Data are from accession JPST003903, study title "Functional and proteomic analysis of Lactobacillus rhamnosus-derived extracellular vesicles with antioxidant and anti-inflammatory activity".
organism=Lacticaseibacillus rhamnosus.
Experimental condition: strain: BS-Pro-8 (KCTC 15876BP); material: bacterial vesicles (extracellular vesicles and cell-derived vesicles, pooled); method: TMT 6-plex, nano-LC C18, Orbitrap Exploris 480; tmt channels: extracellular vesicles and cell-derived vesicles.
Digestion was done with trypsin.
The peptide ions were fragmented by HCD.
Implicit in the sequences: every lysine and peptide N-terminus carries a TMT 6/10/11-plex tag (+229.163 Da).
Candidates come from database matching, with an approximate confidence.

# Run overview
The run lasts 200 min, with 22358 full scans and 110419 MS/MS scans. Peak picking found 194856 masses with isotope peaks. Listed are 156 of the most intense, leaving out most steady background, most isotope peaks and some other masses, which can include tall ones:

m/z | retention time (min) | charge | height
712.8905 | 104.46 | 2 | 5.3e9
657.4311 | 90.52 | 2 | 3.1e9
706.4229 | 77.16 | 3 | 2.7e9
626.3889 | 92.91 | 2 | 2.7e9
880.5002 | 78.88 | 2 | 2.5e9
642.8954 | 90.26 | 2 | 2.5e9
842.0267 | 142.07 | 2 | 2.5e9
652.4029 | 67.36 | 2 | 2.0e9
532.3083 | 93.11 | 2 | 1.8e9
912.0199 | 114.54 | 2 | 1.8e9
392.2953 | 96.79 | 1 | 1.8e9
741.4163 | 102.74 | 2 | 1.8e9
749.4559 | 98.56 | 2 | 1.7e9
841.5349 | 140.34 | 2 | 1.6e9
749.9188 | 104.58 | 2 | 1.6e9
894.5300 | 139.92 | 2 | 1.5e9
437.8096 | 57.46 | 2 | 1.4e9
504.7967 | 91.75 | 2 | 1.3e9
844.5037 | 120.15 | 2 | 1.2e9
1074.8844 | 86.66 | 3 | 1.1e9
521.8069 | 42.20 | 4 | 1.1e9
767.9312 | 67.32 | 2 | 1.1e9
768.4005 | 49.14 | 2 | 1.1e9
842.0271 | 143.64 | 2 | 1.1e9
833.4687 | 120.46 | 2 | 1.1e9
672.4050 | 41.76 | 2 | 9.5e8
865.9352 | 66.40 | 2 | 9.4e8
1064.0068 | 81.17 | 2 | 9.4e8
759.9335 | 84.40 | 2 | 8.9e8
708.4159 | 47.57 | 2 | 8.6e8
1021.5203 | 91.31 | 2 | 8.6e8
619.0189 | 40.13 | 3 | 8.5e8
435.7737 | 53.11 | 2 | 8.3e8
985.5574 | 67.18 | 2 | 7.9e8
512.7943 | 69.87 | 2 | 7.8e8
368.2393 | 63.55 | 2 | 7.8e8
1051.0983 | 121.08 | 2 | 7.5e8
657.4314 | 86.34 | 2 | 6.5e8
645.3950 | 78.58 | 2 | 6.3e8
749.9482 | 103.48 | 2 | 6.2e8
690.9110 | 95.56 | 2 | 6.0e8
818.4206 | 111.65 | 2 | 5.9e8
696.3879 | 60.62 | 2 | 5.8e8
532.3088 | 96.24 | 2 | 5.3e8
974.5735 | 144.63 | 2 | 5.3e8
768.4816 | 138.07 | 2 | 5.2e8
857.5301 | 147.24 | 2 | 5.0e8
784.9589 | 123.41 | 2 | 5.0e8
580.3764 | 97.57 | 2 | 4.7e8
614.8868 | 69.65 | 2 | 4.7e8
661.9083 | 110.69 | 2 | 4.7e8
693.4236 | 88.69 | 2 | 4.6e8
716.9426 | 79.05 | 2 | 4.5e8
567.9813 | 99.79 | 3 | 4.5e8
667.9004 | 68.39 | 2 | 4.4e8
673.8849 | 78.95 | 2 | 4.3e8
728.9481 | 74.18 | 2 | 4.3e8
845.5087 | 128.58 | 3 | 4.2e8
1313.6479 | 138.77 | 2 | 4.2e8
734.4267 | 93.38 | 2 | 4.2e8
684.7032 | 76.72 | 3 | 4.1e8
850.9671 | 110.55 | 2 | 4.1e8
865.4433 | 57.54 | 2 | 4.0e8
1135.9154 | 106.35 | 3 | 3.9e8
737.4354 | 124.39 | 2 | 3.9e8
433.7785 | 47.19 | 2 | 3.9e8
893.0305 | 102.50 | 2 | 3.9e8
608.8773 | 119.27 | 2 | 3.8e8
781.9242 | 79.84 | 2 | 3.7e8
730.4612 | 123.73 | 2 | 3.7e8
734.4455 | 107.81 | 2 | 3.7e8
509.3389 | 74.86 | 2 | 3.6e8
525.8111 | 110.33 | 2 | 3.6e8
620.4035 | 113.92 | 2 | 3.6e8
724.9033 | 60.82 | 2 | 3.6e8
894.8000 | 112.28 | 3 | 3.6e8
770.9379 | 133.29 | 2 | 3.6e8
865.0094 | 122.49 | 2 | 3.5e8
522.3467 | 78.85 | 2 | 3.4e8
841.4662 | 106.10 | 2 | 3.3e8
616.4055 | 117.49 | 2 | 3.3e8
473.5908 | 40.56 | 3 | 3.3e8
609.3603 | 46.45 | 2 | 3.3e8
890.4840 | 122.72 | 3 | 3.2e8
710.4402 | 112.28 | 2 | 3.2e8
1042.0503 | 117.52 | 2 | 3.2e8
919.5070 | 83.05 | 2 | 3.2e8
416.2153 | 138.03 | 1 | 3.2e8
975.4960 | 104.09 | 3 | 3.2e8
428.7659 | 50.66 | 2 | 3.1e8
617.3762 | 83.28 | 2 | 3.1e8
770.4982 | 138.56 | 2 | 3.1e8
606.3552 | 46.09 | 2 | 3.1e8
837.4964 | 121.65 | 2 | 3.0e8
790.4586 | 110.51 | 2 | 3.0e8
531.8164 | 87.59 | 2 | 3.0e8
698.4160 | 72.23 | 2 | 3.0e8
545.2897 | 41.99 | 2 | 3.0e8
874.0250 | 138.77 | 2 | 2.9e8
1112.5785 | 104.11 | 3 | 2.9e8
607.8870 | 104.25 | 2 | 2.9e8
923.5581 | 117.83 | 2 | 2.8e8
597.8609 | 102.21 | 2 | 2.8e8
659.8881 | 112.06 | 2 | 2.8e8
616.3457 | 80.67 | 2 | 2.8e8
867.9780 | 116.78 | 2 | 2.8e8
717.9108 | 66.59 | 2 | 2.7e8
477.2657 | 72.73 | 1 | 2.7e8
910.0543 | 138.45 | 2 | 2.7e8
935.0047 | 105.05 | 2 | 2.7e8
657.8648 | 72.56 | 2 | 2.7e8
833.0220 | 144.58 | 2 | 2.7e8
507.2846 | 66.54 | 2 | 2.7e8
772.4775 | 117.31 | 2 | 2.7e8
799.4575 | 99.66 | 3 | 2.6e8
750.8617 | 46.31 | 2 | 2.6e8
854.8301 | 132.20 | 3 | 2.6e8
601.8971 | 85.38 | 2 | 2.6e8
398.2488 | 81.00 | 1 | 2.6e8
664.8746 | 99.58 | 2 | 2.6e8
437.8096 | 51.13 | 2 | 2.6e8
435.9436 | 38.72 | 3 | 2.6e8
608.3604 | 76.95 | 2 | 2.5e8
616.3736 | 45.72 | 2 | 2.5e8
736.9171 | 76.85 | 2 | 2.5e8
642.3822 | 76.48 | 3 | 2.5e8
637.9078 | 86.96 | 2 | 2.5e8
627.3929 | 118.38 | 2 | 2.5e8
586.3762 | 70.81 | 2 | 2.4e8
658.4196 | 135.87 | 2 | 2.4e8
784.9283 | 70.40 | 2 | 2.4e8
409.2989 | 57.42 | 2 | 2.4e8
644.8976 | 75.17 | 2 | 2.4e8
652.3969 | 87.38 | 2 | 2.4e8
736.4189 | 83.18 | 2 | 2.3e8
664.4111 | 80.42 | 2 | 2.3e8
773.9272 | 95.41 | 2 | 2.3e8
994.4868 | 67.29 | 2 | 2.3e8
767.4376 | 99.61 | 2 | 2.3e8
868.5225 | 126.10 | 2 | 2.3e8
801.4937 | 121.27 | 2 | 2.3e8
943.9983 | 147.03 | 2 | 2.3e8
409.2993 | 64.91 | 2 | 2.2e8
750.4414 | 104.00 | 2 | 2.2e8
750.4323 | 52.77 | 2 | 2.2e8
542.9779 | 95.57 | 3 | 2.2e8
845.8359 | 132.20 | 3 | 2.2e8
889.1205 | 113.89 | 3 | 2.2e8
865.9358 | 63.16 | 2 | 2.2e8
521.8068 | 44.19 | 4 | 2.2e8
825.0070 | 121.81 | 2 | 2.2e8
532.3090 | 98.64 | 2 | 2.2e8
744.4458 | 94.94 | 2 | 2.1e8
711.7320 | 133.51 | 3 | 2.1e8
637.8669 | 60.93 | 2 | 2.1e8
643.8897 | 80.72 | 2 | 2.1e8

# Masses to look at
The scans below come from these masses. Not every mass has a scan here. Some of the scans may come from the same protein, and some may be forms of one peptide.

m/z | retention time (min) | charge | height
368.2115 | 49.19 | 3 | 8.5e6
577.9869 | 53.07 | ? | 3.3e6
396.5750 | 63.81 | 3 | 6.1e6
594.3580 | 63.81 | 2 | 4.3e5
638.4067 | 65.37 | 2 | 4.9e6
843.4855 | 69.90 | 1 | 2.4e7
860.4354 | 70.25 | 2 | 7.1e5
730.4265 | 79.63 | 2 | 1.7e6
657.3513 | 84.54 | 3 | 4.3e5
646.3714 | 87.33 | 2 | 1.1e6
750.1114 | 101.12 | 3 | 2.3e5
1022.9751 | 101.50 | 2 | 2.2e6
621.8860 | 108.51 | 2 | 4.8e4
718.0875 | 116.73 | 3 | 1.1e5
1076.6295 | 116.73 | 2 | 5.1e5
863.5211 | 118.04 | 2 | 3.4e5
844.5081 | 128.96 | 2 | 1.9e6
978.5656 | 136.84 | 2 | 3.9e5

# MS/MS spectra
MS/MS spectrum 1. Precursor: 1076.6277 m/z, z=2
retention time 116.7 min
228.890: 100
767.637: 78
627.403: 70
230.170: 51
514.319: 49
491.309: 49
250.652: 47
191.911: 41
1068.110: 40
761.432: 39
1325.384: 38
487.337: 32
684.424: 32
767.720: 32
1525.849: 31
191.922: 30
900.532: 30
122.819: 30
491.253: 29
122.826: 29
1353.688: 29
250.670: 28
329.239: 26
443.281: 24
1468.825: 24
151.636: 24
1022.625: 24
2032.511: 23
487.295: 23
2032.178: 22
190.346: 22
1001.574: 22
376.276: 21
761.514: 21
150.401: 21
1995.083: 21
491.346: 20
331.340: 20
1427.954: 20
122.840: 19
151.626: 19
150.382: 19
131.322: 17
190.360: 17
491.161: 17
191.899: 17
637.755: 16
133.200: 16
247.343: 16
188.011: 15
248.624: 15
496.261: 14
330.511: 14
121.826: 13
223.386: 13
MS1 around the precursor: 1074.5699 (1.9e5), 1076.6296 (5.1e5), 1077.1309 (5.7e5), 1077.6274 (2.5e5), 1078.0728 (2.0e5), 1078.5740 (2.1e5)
Best match: VNAIGPGAIETPINAEK
Match probability: 99%
Protein: Sugar dehydrogenase (BWR10_10445, A0AAX0K144)
Annotated peaks:
228.890: 100 <none>
767.637: 78 <none>
627.403: 70 <b4>
230.170: 51 <whole tag>
514.319: 49 <b3>
491.309: 49 <none>
250.652: 47 <none>
191.911: 41 <none>
1068.110: 40 <parent-17^2>
761.432: 39 <none>
1325.384: 38 <none>
487.337: 32 <none>
684.424: 32 <b5>
767.720: 32 <none>
1525.849: 31 <y13>
191.922: 30 <none>
900.532: 30 <y6>
122.819: 30 <none>
491.253: 29 <none>
122.826: 29 <none>
1353.688: 29 <none>
250.670: 28 <none>
329.239: 26 <b1>
443.281: 24 <b2>
1468.825: 24 <y12>
151.636: 24 <none>
1022.625: 24 <b9>
2032.511: 23 <none>
487.295: 23 <none>
2032.178: 22 <none>
190.346: 22 <none>
1001.574: 22 <y7>
376.276: 21 <y1>
761.514: 21 <none>
150.401: 21 <none>
1995.083: 21 <none>
491.346: 20 <none>
331.340: 20 <none>
1427.954: 20 <none>
122.840: 19 <none>
151.626: 19 <none>
150.382: 19 <none>
131.322: 17 <none>
190.360: 17 <none>
491.161: 17 <none>
191.899: 17 <none>
637.755: 16 <none>
133.200: 16 <none>
247.343: 16 <none>
188.011: 15 <none>
248.624: 15 <none>
496.261: 14 <none>
330.511: 14 <none>
121.826: 13 <none>
223.386: 13 <none>

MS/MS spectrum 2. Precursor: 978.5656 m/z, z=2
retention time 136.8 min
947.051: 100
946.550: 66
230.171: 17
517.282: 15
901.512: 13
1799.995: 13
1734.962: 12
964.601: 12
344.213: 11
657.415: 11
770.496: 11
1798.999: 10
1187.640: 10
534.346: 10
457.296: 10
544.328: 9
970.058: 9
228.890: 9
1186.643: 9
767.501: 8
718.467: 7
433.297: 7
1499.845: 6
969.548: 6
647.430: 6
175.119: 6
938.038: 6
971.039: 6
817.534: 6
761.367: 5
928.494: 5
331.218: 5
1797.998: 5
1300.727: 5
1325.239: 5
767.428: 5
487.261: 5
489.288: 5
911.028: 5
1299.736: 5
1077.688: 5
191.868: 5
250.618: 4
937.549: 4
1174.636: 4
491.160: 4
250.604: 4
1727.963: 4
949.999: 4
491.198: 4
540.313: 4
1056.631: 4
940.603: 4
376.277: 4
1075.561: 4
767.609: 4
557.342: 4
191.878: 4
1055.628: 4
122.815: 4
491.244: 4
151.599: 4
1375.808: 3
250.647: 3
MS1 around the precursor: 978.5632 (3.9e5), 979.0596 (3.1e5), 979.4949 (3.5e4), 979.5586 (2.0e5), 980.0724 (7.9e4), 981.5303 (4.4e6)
Best match: NISLIGIDSVSAPTALR
Match probability: 90%
Protein: NADPH:quinone reductase (CYJ91_09700, A0AAP8J067)
Annotated peaks:
947.051: 100 <none>
946.550: 66 <none>
230.171: 17 <whole tag>
517.282: 15 <none>
901.512: 13 <y9>
1799.995: 13 <none>
1734.962: 12 <none>
964.601: 12 <none>
344.213: 11 <b1>
657.415: 11 <b4>
770.496: 11 <b5>
1798.999: 10 <none>
1187.640: 10 <y12 13C>
534.346: 10 <none>
457.296: 10 <b2>
544.328: 9 <b3>
970.058: 9 <parent-17^2>
228.890: 9 <none>
1186.643: 9 <y12>
767.501: 8 <none>
718.467: 7 <none>
433.297: 7 <none>
1499.845: 6 <y15>
969.548: 6 <none>
647.430: 6 <none>
175.119: 6 <y1>
938.038: 6 <none>
971.039: 6 <none>
817.534: 6 <none>
761.367: 5 <none>
928.494: 5 <none>
331.218: 5 <none>
1797.998: 5 <none>
1300.727: 5 <none>
1325.239: 5 <none>
767.428: 5 <none>
487.261: 5 <none>
489.288: 5 <none>
911.028: 5 <none>
1299.736: 5 <y13>
1077.688: 5 <none>
191.868: 5 <none>
250.618: 4 <none>
937.549: 4 <none>
1174.636: 4 <none>
491.160: 4 <none>
250.604: 4 <none>
1727.963: 4 <none>
949.999: 4 <none>
491.198: 4 <none>
540.313: 4 <y5-17>
1056.631: 4 <b8 13C>
940.603: 4 <b7>
376.277: 4 <none>
1075.561: 4 <none>
767.609: 4 <none>
557.342: 4 <y5>
191.878: 4 <none>
1055.628: 4 <b8>
122.815: 4 <none>
491.244: 4 <none>
151.599: 4 <none>
1375.808: 3 <none>
250.647: 3 <none>
Likely interfering peptide: TADM[+15.9949]NTIFVALTGK (2+, m/z 978.55): y1 376.277, y2 433.297, b3 517.282, y3 534.346, y4 647.430, y5 718.467, y6 817.534, y7 964.601, y8 1077.688

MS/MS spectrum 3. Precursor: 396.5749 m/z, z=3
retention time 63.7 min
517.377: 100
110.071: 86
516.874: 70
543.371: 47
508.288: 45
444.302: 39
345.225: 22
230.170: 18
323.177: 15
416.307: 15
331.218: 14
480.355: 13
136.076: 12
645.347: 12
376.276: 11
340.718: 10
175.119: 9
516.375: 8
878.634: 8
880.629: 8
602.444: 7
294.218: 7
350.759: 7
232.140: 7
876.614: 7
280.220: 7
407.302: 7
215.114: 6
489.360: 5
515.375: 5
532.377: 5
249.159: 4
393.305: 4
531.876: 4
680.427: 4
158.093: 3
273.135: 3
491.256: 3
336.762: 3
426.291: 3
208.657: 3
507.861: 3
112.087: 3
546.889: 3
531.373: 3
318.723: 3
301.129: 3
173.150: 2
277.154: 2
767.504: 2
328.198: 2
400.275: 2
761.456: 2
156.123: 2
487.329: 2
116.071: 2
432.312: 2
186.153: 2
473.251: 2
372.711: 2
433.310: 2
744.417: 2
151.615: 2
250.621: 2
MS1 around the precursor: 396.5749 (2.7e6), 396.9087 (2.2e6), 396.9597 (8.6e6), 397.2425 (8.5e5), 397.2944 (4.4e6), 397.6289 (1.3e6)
Best match: TIVHYLGR
Match probability: 99%
Protein: 1,4-dihydroxy-2-naphthoate polyprenyltransferase (E6L36_03875, A0AB74ICH7)
Annotated peaks:
517.377: 100 <none>
110.071: 86 <Imm-H>
516.874: 70 <none>
543.371: 47 <b3>
508.288: 45 <y4>
444.302: 39 <b2>
345.225: 22 <y3>
230.170: 18 <whole tag>
323.177: 15 <y5^2>
416.307: 15 <a2>
331.218: 14 <b1>
480.355: 13 <none>
136.076: 12 <Imm-Y>
645.347: 12 <y5>
376.276: 11 <none>
340.718: 10 <b4^2>
175.119: 9 <y1>
516.375: 8 <none>
878.634: 8 <none>
880.629: 8 <none>
602.444: 7 <none>
294.218: 7 <none>
350.759: 7 <none>
232.140: 7 <y2>
876.614: 7 <none>
280.220: 7 <none>
407.302: 7 <none>
215.114: 6 <y2-17>
489.360: 5 <none>
515.375: 5 <a3>
532.377: 5 <none>
249.159: 4 <int. YL-28>
393.305: 4 <none>
531.876: 4 <none>
680.427: 4 <b4>
158.093: 3 <y1-17>
273.135: 3 <int. HY-28>
491.256: 3 <none>
336.762: 3 <none>
426.291: 3 <b2-18>
208.657: 3 <none>
507.861: 3 <none>
112.087: 3 <Imm-R-17>
546.889: 3 <none>
531.373: 3 <none>
318.723: 3 <none>
301.129: 3 <int. HY>
173.150: 2 <none>
277.154: 2 <int. YL>
767.504: 2 <none>
328.198: 2 <y3-17>
400.275: 2 <none>
761.456: 2 <none>
156.123: 2 <none>
487.329: 2 <none>
116.071: 2 <none>
432.312: 2 <none>
186.153: 2 <none>
473.251: 2 <none>
372.711: 2 <y6^2>
433.310: 2 <none>
744.417: 2 <y6>
151.615: 2 <none>
250.621: 2 <none>

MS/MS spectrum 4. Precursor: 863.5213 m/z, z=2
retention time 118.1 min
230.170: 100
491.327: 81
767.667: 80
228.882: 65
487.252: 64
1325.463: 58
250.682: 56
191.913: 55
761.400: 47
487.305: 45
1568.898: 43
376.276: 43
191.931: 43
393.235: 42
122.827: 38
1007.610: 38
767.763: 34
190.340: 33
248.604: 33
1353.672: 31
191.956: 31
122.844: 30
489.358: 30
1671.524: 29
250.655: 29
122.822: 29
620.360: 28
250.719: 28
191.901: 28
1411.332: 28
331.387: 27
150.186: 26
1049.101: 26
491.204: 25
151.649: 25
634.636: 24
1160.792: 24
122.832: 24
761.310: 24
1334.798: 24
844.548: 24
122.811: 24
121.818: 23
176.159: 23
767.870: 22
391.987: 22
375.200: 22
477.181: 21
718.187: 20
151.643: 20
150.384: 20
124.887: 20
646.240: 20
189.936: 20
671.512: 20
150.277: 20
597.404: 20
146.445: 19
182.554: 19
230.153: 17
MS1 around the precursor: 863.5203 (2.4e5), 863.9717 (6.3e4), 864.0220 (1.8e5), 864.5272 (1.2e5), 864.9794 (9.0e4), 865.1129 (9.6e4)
Best match: YVQVYNQILK
Match probability: 80%
Protein: GntR family transcriptional regulator (CYJ91_11555, A0A249DBX1), if the peptide is right
Annotated peaks:
230.170: 100 <whole tag>
491.327: 81 <none>
767.667: 80 <none>
228.882: 65 <none>
487.252: 64 <none>
1325.463: 58 <none>
250.682: 56 <none>
191.913: 55 <none>
761.400: 47 <none>
487.305: 45 <none>
1568.898: 43 <none>
376.276: 43 <y1>
191.931: 43 <none>
393.235: 42 <b1>
122.827: 38 <none>
1007.610: 38 <y6>
767.763: 34 <none>
190.340: 33 <none>
248.604: 33 <none>
1353.672: 31 <none>
191.956: 31 <none>
122.844: 30 <none>
489.358: 30 <y2>
1671.524: 29 <none>
250.655: 29 <none>
122.822: 29 <none>
620.360: 28 <b3>
250.719: 28 <none>
191.901: 28 <none>
1411.332: 28 <none>
331.387: 27 <none>
150.186: 26 <none>
1049.101: 26 <none>
491.204: 25 <none>
151.649: 25 <none>
634.636: 24 <none>
1160.792: 24 <none>
122.832: 24 <none>
761.310: 24 <none>
1334.798: 24 <none>
844.548: 24 <y5>
122.811: 24 <none>
121.818: 23 <none>
176.159: 23 <none>
767.870: 22 <none>
391.987: 22 <none>
375.200: 22 <none>
477.181: 21 <none>
718.187: 20 <none>
151.643: 20 <none>
150.384: 20 <none>
124.887: 20 <none>
646.240: 20 <none>
189.936: 20 <none>
671.512: 20 <none>
150.277: 20 <none>
597.404: 20 <none>
146.445: 19 <none>
182.554: 19 <none>
230.153: 17 <none>

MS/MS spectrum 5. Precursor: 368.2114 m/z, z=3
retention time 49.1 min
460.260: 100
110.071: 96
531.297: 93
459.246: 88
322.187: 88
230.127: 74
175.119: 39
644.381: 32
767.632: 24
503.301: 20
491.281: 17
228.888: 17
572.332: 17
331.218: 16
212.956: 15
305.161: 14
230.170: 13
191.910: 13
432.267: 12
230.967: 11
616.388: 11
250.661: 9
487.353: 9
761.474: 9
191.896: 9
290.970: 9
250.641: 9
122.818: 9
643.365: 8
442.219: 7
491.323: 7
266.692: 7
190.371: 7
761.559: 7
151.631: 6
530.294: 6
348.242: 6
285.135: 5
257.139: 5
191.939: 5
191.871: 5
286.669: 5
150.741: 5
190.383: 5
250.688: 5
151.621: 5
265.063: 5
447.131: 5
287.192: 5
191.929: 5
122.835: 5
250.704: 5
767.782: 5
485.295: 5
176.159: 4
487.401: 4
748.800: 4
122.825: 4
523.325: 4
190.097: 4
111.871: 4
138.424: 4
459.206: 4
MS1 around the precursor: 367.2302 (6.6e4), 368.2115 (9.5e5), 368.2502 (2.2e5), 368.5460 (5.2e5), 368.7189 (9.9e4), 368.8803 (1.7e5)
Best match: TEALHFR
Match probability: 90%
Protein: 1,4-dihydroxy-2-naphthoate polyprenyltransferase (E6L36_03875, A0AB74ICH7)
Annotated peaks:
460.260: 100 <b2>
110.071: 96 <Imm-H>
531.297: 93 <b3>
459.246: 88 <y3>
322.187: 88 <y2>
230.127: 74 <y3^2>
175.119: 39 <y1>
644.381: 32 <b4>
767.632: 24 <none>
503.301: 20 <a3>
491.281: 17 <none>
228.888: 17 <none>
572.332: 17 <y4>
331.218: 16 <b1>
212.956: 15 <none>
305.161: 14 <y2-17>
230.170: 13 <whole tag>
191.910: 13 <none>
432.267: 12 <a2>
230.967: 11 <none>
616.388: 11 <a4>
250.661: 9 <none>
487.353: 9 <none>
761.474: 9 <none>
191.896: 9 <none>
290.970: 9 <none>
250.641: 9 <none>
122.818: 9 <none>
643.365: 8 <y5>
442.219: 7 <y3-17>
491.323: 7 <none>
266.692: 7 <none>
190.371: 7 <none>
761.559: 7 <none>
151.631: 6 <none>
530.294: 6 <none>
348.242: 6 <none>
285.135: 5 <int. HF>
257.139: 5 <int. HF-28>
191.939: 5 <none>
191.871: 5 <none>
286.669: 5 <y4^2>
150.741: 5 <none>
190.383: 5 <none>
250.688: 5 <none>
151.621: 5 <none>
265.063: 5 <none>
447.131: 5 <none>
287.192: 5 <none>
191.929: 5 <none>
122.835: 5 <none>
250.704: 5 <none>
767.782: 5 <none>
485.295: 5 <none>
176.159: 4 <none>
487.401: 4 <none>
748.800: 4 <none>
122.825: 4 <none>
523.325: 4 <none>
190.097: 4 <none>
111.871: 4 <none>
138.424: 4 <none>
459.206: 4 <none>

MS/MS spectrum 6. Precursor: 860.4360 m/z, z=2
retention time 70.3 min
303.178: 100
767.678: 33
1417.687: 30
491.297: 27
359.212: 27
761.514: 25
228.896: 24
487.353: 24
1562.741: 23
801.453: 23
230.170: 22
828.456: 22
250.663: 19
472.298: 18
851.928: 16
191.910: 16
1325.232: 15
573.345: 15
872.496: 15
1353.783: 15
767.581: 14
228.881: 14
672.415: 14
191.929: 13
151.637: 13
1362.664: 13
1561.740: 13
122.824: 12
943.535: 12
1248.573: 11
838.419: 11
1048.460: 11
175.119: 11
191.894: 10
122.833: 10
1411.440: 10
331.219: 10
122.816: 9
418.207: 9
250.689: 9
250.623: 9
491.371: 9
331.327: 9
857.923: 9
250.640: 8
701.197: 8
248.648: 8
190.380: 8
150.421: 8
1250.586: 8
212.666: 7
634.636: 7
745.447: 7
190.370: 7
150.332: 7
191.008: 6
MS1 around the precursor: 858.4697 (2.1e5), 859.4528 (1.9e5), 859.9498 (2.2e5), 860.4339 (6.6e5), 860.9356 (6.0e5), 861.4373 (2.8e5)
Best match: EITVEAATEEDQR
Match probability: 99%
Protein: Trehalose operon repressor (treR, A0A2A5L852)
Annotated peaks:
303.178: 100 <y2>
767.678: 33 <none>
1417.687: 30 <b11>
491.297: 27 <none>
359.212: 27 <b1>
761.514: 25 <none>
228.896: 24 <none>
487.353: 24 <none>
1562.741: 23 <none>
801.453: 23 <b5>
230.170: 22 <whole tag>
828.456: 22 <none>
250.663: 19 <none>
472.298: 18 <b2>
851.928: 16 <parent-17^2>
191.910: 16 <none>
1325.232: 15 <none>
573.345: 15 <b3>
872.496: 15 <b6>
1353.783: 15 <none>
767.581: 14 <none>
228.881: 14 <none>
672.415: 14 <b4>
191.929: 13 <none>
151.637: 13 <none>
1362.664: 13 <none>
1561.740: 13 <none>
122.824: 12 <none>
943.535: 12 <b7>
1248.573: 11 <y11>
838.419: 11 <none>
1048.460: 11 <y9>
175.119: 11 <y1>
191.894: 10 <none>
122.833: 10 <none>
1411.440: 10 <none>
331.219: 10 <a1>
122.816: 9 <none>
418.207: 9 <y3>
250.689: 9 <none>
250.623: 9 <none>
491.371: 9 <none>
331.327: 9 <none>
857.923: 9 <none>
250.640: 8 <none>
701.197: 8 <none>
248.648: 8 <none>
190.380: 8 <none>
150.421: 8 <none>
1250.586: 8 <none>
212.666: 7 <none>
634.636: 7 <none>
745.447: 7 <none>
190.370: 7 <none>
150.332: 7 <none>
191.008: 6 <none>

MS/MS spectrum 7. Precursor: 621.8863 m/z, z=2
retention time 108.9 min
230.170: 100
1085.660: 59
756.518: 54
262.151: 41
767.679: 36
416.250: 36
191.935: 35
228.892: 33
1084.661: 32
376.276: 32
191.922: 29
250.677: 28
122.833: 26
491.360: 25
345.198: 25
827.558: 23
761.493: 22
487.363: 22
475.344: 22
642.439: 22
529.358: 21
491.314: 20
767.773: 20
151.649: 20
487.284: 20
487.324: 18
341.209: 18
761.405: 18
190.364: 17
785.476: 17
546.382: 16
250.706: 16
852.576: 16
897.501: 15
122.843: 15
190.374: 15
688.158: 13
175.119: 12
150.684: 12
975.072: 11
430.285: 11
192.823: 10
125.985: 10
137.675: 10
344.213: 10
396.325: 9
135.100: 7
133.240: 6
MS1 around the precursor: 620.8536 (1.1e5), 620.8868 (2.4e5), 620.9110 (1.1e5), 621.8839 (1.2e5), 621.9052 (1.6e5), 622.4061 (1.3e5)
Best match: SLVLPIESR
Match probability: 85%
Protein: GntR family transcriptional regulator (CYJ91_11555, A0A249DBX1)
Annotated peaks:
230.170: 100 <whole tag>
1085.660: 59 <none>
756.518: 54 <none>
262.151: 41 <y2>
767.679: 36 <none>
416.250: 36 <none>
191.935: 35 <none>
228.892: 33 <none>
1084.661: 32 <none>
376.276: 32 <none>
191.922: 29 <none>
250.677: 28 <none>
122.833: 26 <none>
491.360: 25 <none>
345.198: 25 <none>
827.558: 23 <none>
761.493: 22 <none>
487.363: 22 <none>
475.344: 22 <none>
642.439: 22 <b4>
529.358: 21 <b3>
491.314: 20 <none>
767.773: 20 <none>
151.649: 20 <none>
487.284: 20 <none>
487.324: 18 <none>
341.209: 18 <none>
761.405: 18 <none>
190.364: 17 <none>
785.476: 17 <none>
546.382: 16 <none>
250.706: 16 <none>
852.576: 16 <b6>
897.501: 15 <none>
122.843: 15 <none>
190.374: 15 <none>
688.158: 13 <none>
175.119: 12 <y1>
150.684: 12 <none>
975.072: 11 <none>
430.285: 11 <b2>
192.823: 10 <none>
125.985: 10 <none>
137.675: 10 <none>
344.213: 10 <none>
396.325: 9 <none>
135.100: 7 <none>
133.240: 6 <none>

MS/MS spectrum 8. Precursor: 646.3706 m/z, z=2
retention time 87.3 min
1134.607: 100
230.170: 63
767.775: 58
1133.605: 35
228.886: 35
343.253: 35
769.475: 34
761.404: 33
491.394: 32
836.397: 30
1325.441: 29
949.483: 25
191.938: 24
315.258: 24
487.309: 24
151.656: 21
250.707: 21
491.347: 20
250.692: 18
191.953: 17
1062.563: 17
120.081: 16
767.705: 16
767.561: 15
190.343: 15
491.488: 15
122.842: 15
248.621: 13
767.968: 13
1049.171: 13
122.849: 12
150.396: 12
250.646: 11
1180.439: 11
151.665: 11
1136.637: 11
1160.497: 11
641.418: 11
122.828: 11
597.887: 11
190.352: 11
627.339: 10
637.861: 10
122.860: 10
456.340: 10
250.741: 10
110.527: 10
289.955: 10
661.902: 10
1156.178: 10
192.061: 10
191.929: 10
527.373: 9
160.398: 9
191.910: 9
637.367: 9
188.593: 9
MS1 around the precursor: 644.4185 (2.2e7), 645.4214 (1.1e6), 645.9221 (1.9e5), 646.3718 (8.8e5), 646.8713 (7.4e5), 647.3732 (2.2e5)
Best match: LLANAGFSNR
Match probability: 99%
Protein: NADPH:quinone reductase (CYJ91_09700, A0AAP8J067)
Annotated peaks:
1134.607: 100 <none>
230.170: 63 <whole tag>
767.775: 58 <none>
1133.605: 35 <none>
228.886: 35 <none>
343.253: 35 <b1>
769.475: 34 <b6>
761.404: 33 <none>
491.394: 32 <none>
836.397: 30 <y8>
1325.441: 29 <none>
949.483: 25 <y9>
191.938: 24 <none>
315.258: 24 <a1>
487.309: 24 <none>
151.656: 21 <none>
250.707: 21 <none>
491.347: 20 <none>
250.692: 18 <none>
191.953: 17 <none>
1062.563: 17 <none>
120.081: 16 <Imm-F>
767.705: 16 <none>
767.561: 15 <none>
190.343: 15 <none>
491.488: 15 <none>
122.842: 15 <none>
248.621: 13 <none>
767.968: 13 <none>
1049.171: 13 <none>
122.849: 12 <none>
150.396: 12 <none>
250.646: 11 <none>
1180.439: 11 <none>
151.665: 11 <none>
1136.637: 11 <none>
1160.497: 11 <none>
641.418: 11 <b4>
122.828: 11 <none>
597.887: 11 <none>
190.352: 11 <none>
627.339: 10 <none>
637.861: 10 <parent-17^2>
122.860: 10 <none>
456.340: 10 <b2>
250.741: 10 <none>
110.527: 10 <none>
289.955: 10 <none>
661.902: 10 <none>
1156.178: 10 <none>
192.061: 10 <none>
191.929: 10 <none>
527.373: 9 <b3>
160.398: 9 <none>
191.910: 9 <none>
637.367: 9 <parent-18^2>
188.593: 9 <none>

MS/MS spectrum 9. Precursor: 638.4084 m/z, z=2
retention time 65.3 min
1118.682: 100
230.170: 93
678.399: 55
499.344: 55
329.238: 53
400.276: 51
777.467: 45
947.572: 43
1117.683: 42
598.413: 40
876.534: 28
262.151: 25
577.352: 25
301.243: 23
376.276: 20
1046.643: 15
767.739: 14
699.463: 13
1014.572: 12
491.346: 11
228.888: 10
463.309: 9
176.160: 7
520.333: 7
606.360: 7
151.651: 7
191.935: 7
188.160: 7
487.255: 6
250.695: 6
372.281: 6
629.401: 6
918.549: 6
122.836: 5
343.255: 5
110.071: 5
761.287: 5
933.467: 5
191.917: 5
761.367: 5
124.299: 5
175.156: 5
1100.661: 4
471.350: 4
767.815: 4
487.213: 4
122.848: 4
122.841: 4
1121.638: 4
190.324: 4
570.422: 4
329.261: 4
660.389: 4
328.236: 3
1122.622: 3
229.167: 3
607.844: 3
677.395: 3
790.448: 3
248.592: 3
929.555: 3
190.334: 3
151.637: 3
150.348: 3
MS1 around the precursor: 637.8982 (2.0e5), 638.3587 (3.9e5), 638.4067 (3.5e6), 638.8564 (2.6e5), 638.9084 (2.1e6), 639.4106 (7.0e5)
Best match: VAVVTGGSK
Match probability: 99%
Protein: Sugar dehydrogenase (BWR10_10445, A0AAX0K144)
Annotated peaks:
1118.682: 100 <none>
230.170: 93 <whole tag>
678.399: 55 <y5>
499.344: 55 <b3>
329.238: 53 <b1>
400.276: 51 <b2>
777.467: 45 <y6>
947.572: 43 <y8>
1117.683: 42 <none>
598.413: 40 <b4>
876.534: 28 <y7>
262.151: 25 <none>
577.352: 25 <y4>
301.243: 23 <a1>
376.276: 20 <y1>
1046.643: 15 <none>
767.739: 14 <none>
699.463: 13 <b5>
1014.572: 12 <none>
491.346: 11 <none>
228.888: 10 <none>
463.309: 9 <y2>
176.160: 7 <none>
520.333: 7 <y3>
606.360: 7 <none>
151.651: 7 <none>
191.935: 7 <none>
188.160: 7 <none>
487.255: 6 <none>
250.695: 6 <none>
372.281: 6 <a2>
629.401: 6 <parent-18^2>
918.549: 6 <none>
122.836: 5 <none>
343.255: 5 <none>
110.071: 5 <none>
761.287: 5 <none>
933.467: 5 <none>
191.917: 5 <none>
761.367: 5 <none>
124.299: 5 <none>
175.156: 5 <none>
1100.661: 4 <none>
471.350: 4 <a3>
767.815: 4 <none>
487.213: 4 <none>
122.848: 4 <none>
122.841: 4 <none>
1121.638: 4 <none>
190.324: 4 <none>
570.422: 4 <a4>
329.261: 4 <none>
660.389: 4 <y5-18>
328.236: 3 <none>
1122.622: 3 <none>
229.167: 3 <none>
607.844: 3 <none>
677.395: 3 <none>
790.448: 3 <none>
248.592: 3 <none>
929.555: 3 <y8-18>
190.334: 3 <none>
151.637: 3 <none>
150.348: 3 <none>

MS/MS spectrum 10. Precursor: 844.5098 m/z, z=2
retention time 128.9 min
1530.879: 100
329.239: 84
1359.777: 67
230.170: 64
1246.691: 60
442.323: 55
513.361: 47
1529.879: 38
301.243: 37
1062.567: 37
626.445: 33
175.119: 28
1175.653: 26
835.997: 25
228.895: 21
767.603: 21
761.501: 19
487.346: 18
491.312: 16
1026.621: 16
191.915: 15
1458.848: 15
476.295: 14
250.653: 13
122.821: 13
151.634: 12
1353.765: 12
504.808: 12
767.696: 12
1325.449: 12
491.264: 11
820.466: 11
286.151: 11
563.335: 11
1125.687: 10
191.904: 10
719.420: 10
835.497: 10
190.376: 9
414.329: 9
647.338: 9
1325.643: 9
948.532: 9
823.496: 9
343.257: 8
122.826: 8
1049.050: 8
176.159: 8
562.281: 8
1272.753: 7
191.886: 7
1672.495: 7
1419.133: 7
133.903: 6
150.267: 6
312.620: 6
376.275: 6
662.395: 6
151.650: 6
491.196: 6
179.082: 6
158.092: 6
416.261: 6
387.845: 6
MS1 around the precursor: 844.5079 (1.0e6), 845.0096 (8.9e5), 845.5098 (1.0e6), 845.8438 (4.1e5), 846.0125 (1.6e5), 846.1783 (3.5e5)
Best match: VIAINQTGVFLGAR
Match probability: 99%
Protein: Sugar dehydrogenase (BWR10_10445, A0AAX0K144)
Annotated peaks:
1530.879: 100 <none>
329.239: 84 <b1>
1359.777: 67 <y13>
230.170: 64 <whole tag>
1246.691: 60 <y12>
442.323: 55 <b2>
513.361: 47 <b3>
1529.879: 38 <none>
301.243: 37 <a1>
1062.567: 37 <y10>
626.445: 33 <b4>
175.119: 28 <y1>
1175.653: 26 <y11>
835.997: 25 <parent-17^2>
228.895: 21 <none>
767.603: 21 <none>
761.501: 19 <none>
487.346: 18 <none>
491.312: 16 <none>
1026.621: 16 <b8>
191.915: 15 <none>
1458.848: 15 <none>
476.295: 14 <none>
250.653: 13 <none>
122.821: 13 <none>
151.634: 12 <none>
1353.765: 12 <none>
504.808: 12 <none>
767.696: 12 <none>
1325.449: 12 <none>
491.264: 11 <none>
820.466: 11 <y8>
286.151: 11 <y3-17>
563.335: 11 <y5>
1125.687: 10 <b9>
191.904: 10 <none>
719.420: 10 <y7>
835.497: 10 <parent-18^2>
190.376: 9 <none>
414.329: 9 <a2>
647.338: 9 <none>
1325.643: 9 <none>
948.532: 9 <y9>
823.496: 9 <none>
343.257: 8 <none>
122.826: 8 <none>
1049.050: 8 <none>
176.159: 8 <none>
562.281: 8 <none>
1272.753: 7 <b10>
191.886: 7 <none>
1672.495: 7 <none>
1419.133: 7 <none>
133.903: 6 <none>
150.267: 6 <none>
312.620: 6 <none>
376.275: 6 <none>
662.395: 6 <y6>
151.650: 6 <none>
491.196: 6 <none>
179.082: 6 <none>
158.092: 6 <y1-17>
416.261: 6 <y4>
387.845: 6 <none>

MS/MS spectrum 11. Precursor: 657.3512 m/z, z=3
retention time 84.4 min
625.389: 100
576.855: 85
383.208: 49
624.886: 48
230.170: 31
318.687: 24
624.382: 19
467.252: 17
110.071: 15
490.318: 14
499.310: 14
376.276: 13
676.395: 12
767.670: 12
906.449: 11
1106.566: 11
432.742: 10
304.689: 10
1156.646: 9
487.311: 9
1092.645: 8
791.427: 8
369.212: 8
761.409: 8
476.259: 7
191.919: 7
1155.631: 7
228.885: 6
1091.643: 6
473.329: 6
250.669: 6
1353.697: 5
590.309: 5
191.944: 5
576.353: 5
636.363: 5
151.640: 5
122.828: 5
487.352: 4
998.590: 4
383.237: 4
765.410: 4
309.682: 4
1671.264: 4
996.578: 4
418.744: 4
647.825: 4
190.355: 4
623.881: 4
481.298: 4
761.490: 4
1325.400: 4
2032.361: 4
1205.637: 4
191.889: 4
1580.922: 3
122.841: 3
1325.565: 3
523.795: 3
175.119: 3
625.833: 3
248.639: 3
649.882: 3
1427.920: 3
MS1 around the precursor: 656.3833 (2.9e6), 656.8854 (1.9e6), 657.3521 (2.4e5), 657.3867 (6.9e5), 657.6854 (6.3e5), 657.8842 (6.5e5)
Best match: APTHEVSLDDWNK
Match probability: 98%
Protein: Sugar dehydrogenase (BWR10_10445, A0AAX0K144)
Annotated peaks:
625.389: 100 <none>
576.855: 85 <none>
383.208: 49 <b5^2>
624.886: 48 <none>
230.170: 31 <whole tag>
318.687: 24 <b4^2>
624.382: 19 <none>
467.252: 17 <b7-18^2>
110.071: 15 <Imm-H>
490.318: 14 <y2>
499.310: 14 <b3>
376.276: 13 <y1>
676.395: 12 <y3>
767.670: 12 <none>
906.449: 11 <y5>
1106.566: 11 <y7>
432.742: 10 <b6^2>
304.689: 10 <none>
1156.646: 9 <none>
487.311: 9 <none>
1092.645: 8 <none>
791.427: 8 <y4>
369.212: 8 <none>
761.409: 8 <none>
476.259: 7 <b7^2>
191.919: 7 <none>
1155.631: 7 <none>
228.885: 6 <none>
1091.643: 6 <none>
473.329: 6 <none>
250.669: 6 <none>
1353.697: 5 <none>
590.309: 5 <b9^2>
191.944: 5 <none>
576.353: 5 <none>
636.363: 5 <b4>
151.640: 5 <none>
122.828: 5 <none>
487.352: 4 <none>
998.590: 4 <none>
383.237: 4 <none>
765.410: 4 <b5>
309.682: 4 <b4-18^2>
1671.264: 4 <none>
996.578: 4 <none>
418.744: 4 <none>
647.825: 4 <b10^2>
190.355: 4 <none>
623.881: 4 <none>
481.298: 4 <b3-18>
761.490: 4 <none>
1325.400: 4 <none>
2032.361: 4 <none>
1205.637: 4 <y8>
191.889: 4 <none>
1580.922: 3 <none>
122.841: 3 <none>
1325.565: 3 <none>
523.795: 3 <b8-18^2>
175.119: 3 <none>
625.833: 3 <none>
248.639: 3 <none>
649.882: 3 <none>
1427.920: 3 <none>

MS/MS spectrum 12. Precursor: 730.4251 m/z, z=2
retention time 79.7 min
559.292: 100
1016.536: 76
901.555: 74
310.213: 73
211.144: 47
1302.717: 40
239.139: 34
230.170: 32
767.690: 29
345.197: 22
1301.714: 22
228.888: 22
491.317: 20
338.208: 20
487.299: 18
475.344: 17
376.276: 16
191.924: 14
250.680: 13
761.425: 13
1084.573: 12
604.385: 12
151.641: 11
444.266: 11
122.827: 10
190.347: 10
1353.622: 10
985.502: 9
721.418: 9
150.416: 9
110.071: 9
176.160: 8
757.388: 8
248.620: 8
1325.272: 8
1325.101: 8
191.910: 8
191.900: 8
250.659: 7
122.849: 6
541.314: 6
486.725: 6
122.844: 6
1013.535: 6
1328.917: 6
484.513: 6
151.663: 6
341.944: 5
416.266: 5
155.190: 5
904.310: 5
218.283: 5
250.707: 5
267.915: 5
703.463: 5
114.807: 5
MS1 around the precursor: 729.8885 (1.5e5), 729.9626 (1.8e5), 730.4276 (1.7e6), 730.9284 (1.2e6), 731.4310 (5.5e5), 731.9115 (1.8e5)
Best match: DVDPTVEVK
Match probability: 99%
Protein: Trehalose operon repressor (treR, A0A2A5L852)
Annotated peaks:
559.292: 100 <b3>
1016.536: 76 <none>
901.555: 74 <y6>
310.213: 73 <none>
211.144: 47 <none>
1302.717: 40 <none>
239.139: 34 <none>
230.170: 32 <whole tag>
767.690: 29 <none>
345.197: 22 <b1>
1301.714: 22 <none>
228.888: 22 <none>
491.317: 20 <none>
338.208: 20 <none>
487.299: 18 <none>
475.344: 17 <y2>
376.276: 16 <y1>
191.924: 14 <none>
250.680: 13 <none>
761.425: 13 <none>
1084.573: 12 <b8>
604.385: 12 <y3>
151.641: 11 <none>
444.266: 11 <b2>
122.827: 10 <none>
190.347: 10 <none>
1353.622: 10 <none>
985.502: 9 <b7>
721.418: 9 <parent-18^2>
150.416: 9 <none>
110.071: 9 <none>
176.160: 8 <none>
757.388: 8 <b5>
248.620: 8 <none>
1325.272: 8 <none>
1325.101: 8 <none>
191.910: 8 <none>
191.900: 8 <none>
250.659: 7 <none>
122.849: 6 <none>
541.314: 6 <none>
486.725: 6 <none>
122.844: 6 <none>
1013.535: 6 <none>
1328.917: 6 <none>
484.513: 6 <none>
151.663: 6 <none>
341.944: 5 <none>
416.266: 5 <a2>
155.190: 5 <none>
904.310: 5 <none>
218.283: 5 <none>
250.707: 5 <none>
267.915: 5 <none>
703.463: 5 <none>
114.807: 5 <none>

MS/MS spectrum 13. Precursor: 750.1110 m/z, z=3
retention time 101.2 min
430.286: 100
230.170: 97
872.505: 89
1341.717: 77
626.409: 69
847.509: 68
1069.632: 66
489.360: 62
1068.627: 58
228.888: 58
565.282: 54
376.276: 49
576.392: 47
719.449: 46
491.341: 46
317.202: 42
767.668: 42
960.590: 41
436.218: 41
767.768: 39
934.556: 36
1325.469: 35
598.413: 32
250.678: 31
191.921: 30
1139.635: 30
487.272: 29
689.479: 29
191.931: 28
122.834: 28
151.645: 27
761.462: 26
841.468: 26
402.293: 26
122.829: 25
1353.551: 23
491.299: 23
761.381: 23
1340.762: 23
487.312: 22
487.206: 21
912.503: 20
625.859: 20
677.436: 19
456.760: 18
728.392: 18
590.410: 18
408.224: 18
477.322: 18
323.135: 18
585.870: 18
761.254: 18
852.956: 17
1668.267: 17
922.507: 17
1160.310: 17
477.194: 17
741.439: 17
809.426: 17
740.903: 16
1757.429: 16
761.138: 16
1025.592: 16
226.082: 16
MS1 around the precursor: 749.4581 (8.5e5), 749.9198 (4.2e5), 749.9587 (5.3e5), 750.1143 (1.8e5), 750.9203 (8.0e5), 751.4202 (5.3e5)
Best match: NAQANIALNPVSHITVK
Match probability: 90%
Protein: Ribosomal protein L11 methyltransferase (prmA, A0A7Y7QGJ9)
Annotated peaks:
430.286: 100 <none>
230.170: 97 <whole tag>
872.505: 89 <none>
1341.717: 77 <none>
626.409: 69 <none>
847.509: 68 <none>
1069.632: 66 <none>
489.360: 62 <none>
1068.627: 58 <none>
228.888: 58 <none>
565.282: 54 <none>
376.276: 49 <y1>
576.392: 47 <y3>
719.449: 46 <none>
491.341: 46 <none>
317.202: 42 <none>
767.668: 42 <none>
960.590: 41 <none>
436.218: 41 <none>
767.768: 39 <none>
934.556: 36 <none>
1325.469: 35 <none>
598.413: 32 <none>
250.678: 31 <none>
191.921: 30 <none>
1139.635: 30 <b9>
487.272: 29 <none>
689.479: 29 <y4>
191.931: 28 <none>
122.834: 28 <none>
151.645: 27 <none>
761.462: 26 <none>
841.468: 26 <b6>
402.293: 26 <none>
122.829: 25 <none>
1353.551: 23 <none>
491.299: 23 <none>
761.381: 23 <none>
1340.762: 23 <none>
487.312: 22 <none>
487.206: 21 <none>
912.503: 20 <b7>
625.859: 20 <none>
677.436: 19 <none>
456.760: 18 <none>
728.392: 18 <b5>
590.410: 18 <none>
408.224: 18 <none>
477.322: 18 <none>
323.135: 18 <none>
585.870: 18 <none>
761.254: 18 <none>
852.956: 17 <none>
1668.267: 17 <none>
922.507: 17 <none>
1160.310: 17 <none>
477.194: 17 <none>
741.439: 17 <none>
809.426: 17 <none>
740.903: 16 <none>
1757.429: 16 <none>
761.138: 16 <none>
1025.592: 16 <b8>
226.082: 16 <none>

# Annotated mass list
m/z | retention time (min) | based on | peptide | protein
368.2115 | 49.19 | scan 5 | TEALHFR | 1,4-dihydroxy-2-naphthoate polyprenyltransferase (A0AB74ICH7)
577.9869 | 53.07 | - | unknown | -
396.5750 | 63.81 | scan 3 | TIVHYLGR | 1,4-dihydroxy-2-naphthoate polyprenyltransferase (A0AB74ICH7)
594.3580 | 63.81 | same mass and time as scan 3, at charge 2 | TIVHYLGR | 1,4-dihydroxy-2-naphthoate polyprenyltransferase (A0AB74ICH7)
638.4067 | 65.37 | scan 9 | VAVVTGGSK | Sugar dehydrogenase (A0AAX0K144)
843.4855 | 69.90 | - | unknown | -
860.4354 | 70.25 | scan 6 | EITVEAATEEDQR | treR
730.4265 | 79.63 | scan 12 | DVDPTVEVK | treR
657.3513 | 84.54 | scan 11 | APTHEVSLDDWNK | Sugar dehydrogenase (A0AAX0K144)
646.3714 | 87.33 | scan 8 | LLANAGFSNR | NADPH:quinone reductase (A0AAP8J067)
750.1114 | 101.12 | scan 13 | NAQANIALNPVSHITVK | prmA
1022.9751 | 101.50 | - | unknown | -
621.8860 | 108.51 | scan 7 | SLVLPIESR | GntR family transcriptional regulator (A0A249DBX1)
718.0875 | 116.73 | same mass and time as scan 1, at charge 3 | VNAIGPGAIETPINAEK | Sugar dehydrogenase (A0AAX0K144)
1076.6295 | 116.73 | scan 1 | VNAIGPGAIETPINAEK | Sugar dehydrogenase (A0AAX0K144)
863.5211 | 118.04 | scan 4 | YVQVYNQILK (uncertain) | GntR family transcriptional regulator (A0A249DBX1), if the peptide is right
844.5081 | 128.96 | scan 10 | VIAINQTGVFLGAR | Sugar dehydrogenase (A0AAX0K144)
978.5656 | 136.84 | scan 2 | NISLIGIDSVSAPTALR | NADPH:quinone reductase (A0AAP8J067)

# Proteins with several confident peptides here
- Scans 1, 9, 10 and 11: 4 peptides of Sugar dehydrogenase (BWR10_10445, A0AAX0K144). These scans cover residues 9-17, 99-125 and 183-199 of its 261 residues.
- Scans 2 and 8: 2 peptides of NADPH:quinone reductase (CYJ91_09700, A0AAP8J067). These scans cover residues 166-175 and 260-276 of its 319 residues.
- Scans 3 and 5: 2 peptides of 1,4-dihydroxy-2-naphthoate polyprenyltransferase (E6L36_03875, A0AB74ICH7). These scans cover residues 70-76 and 213-220 of its 304 residues.
- Scans 6 and 12: 2 peptides of Trehalose operon repressor (treR, A0A2A5L852). These scans cover residues 112-120 and 178-190 of its 238 residues.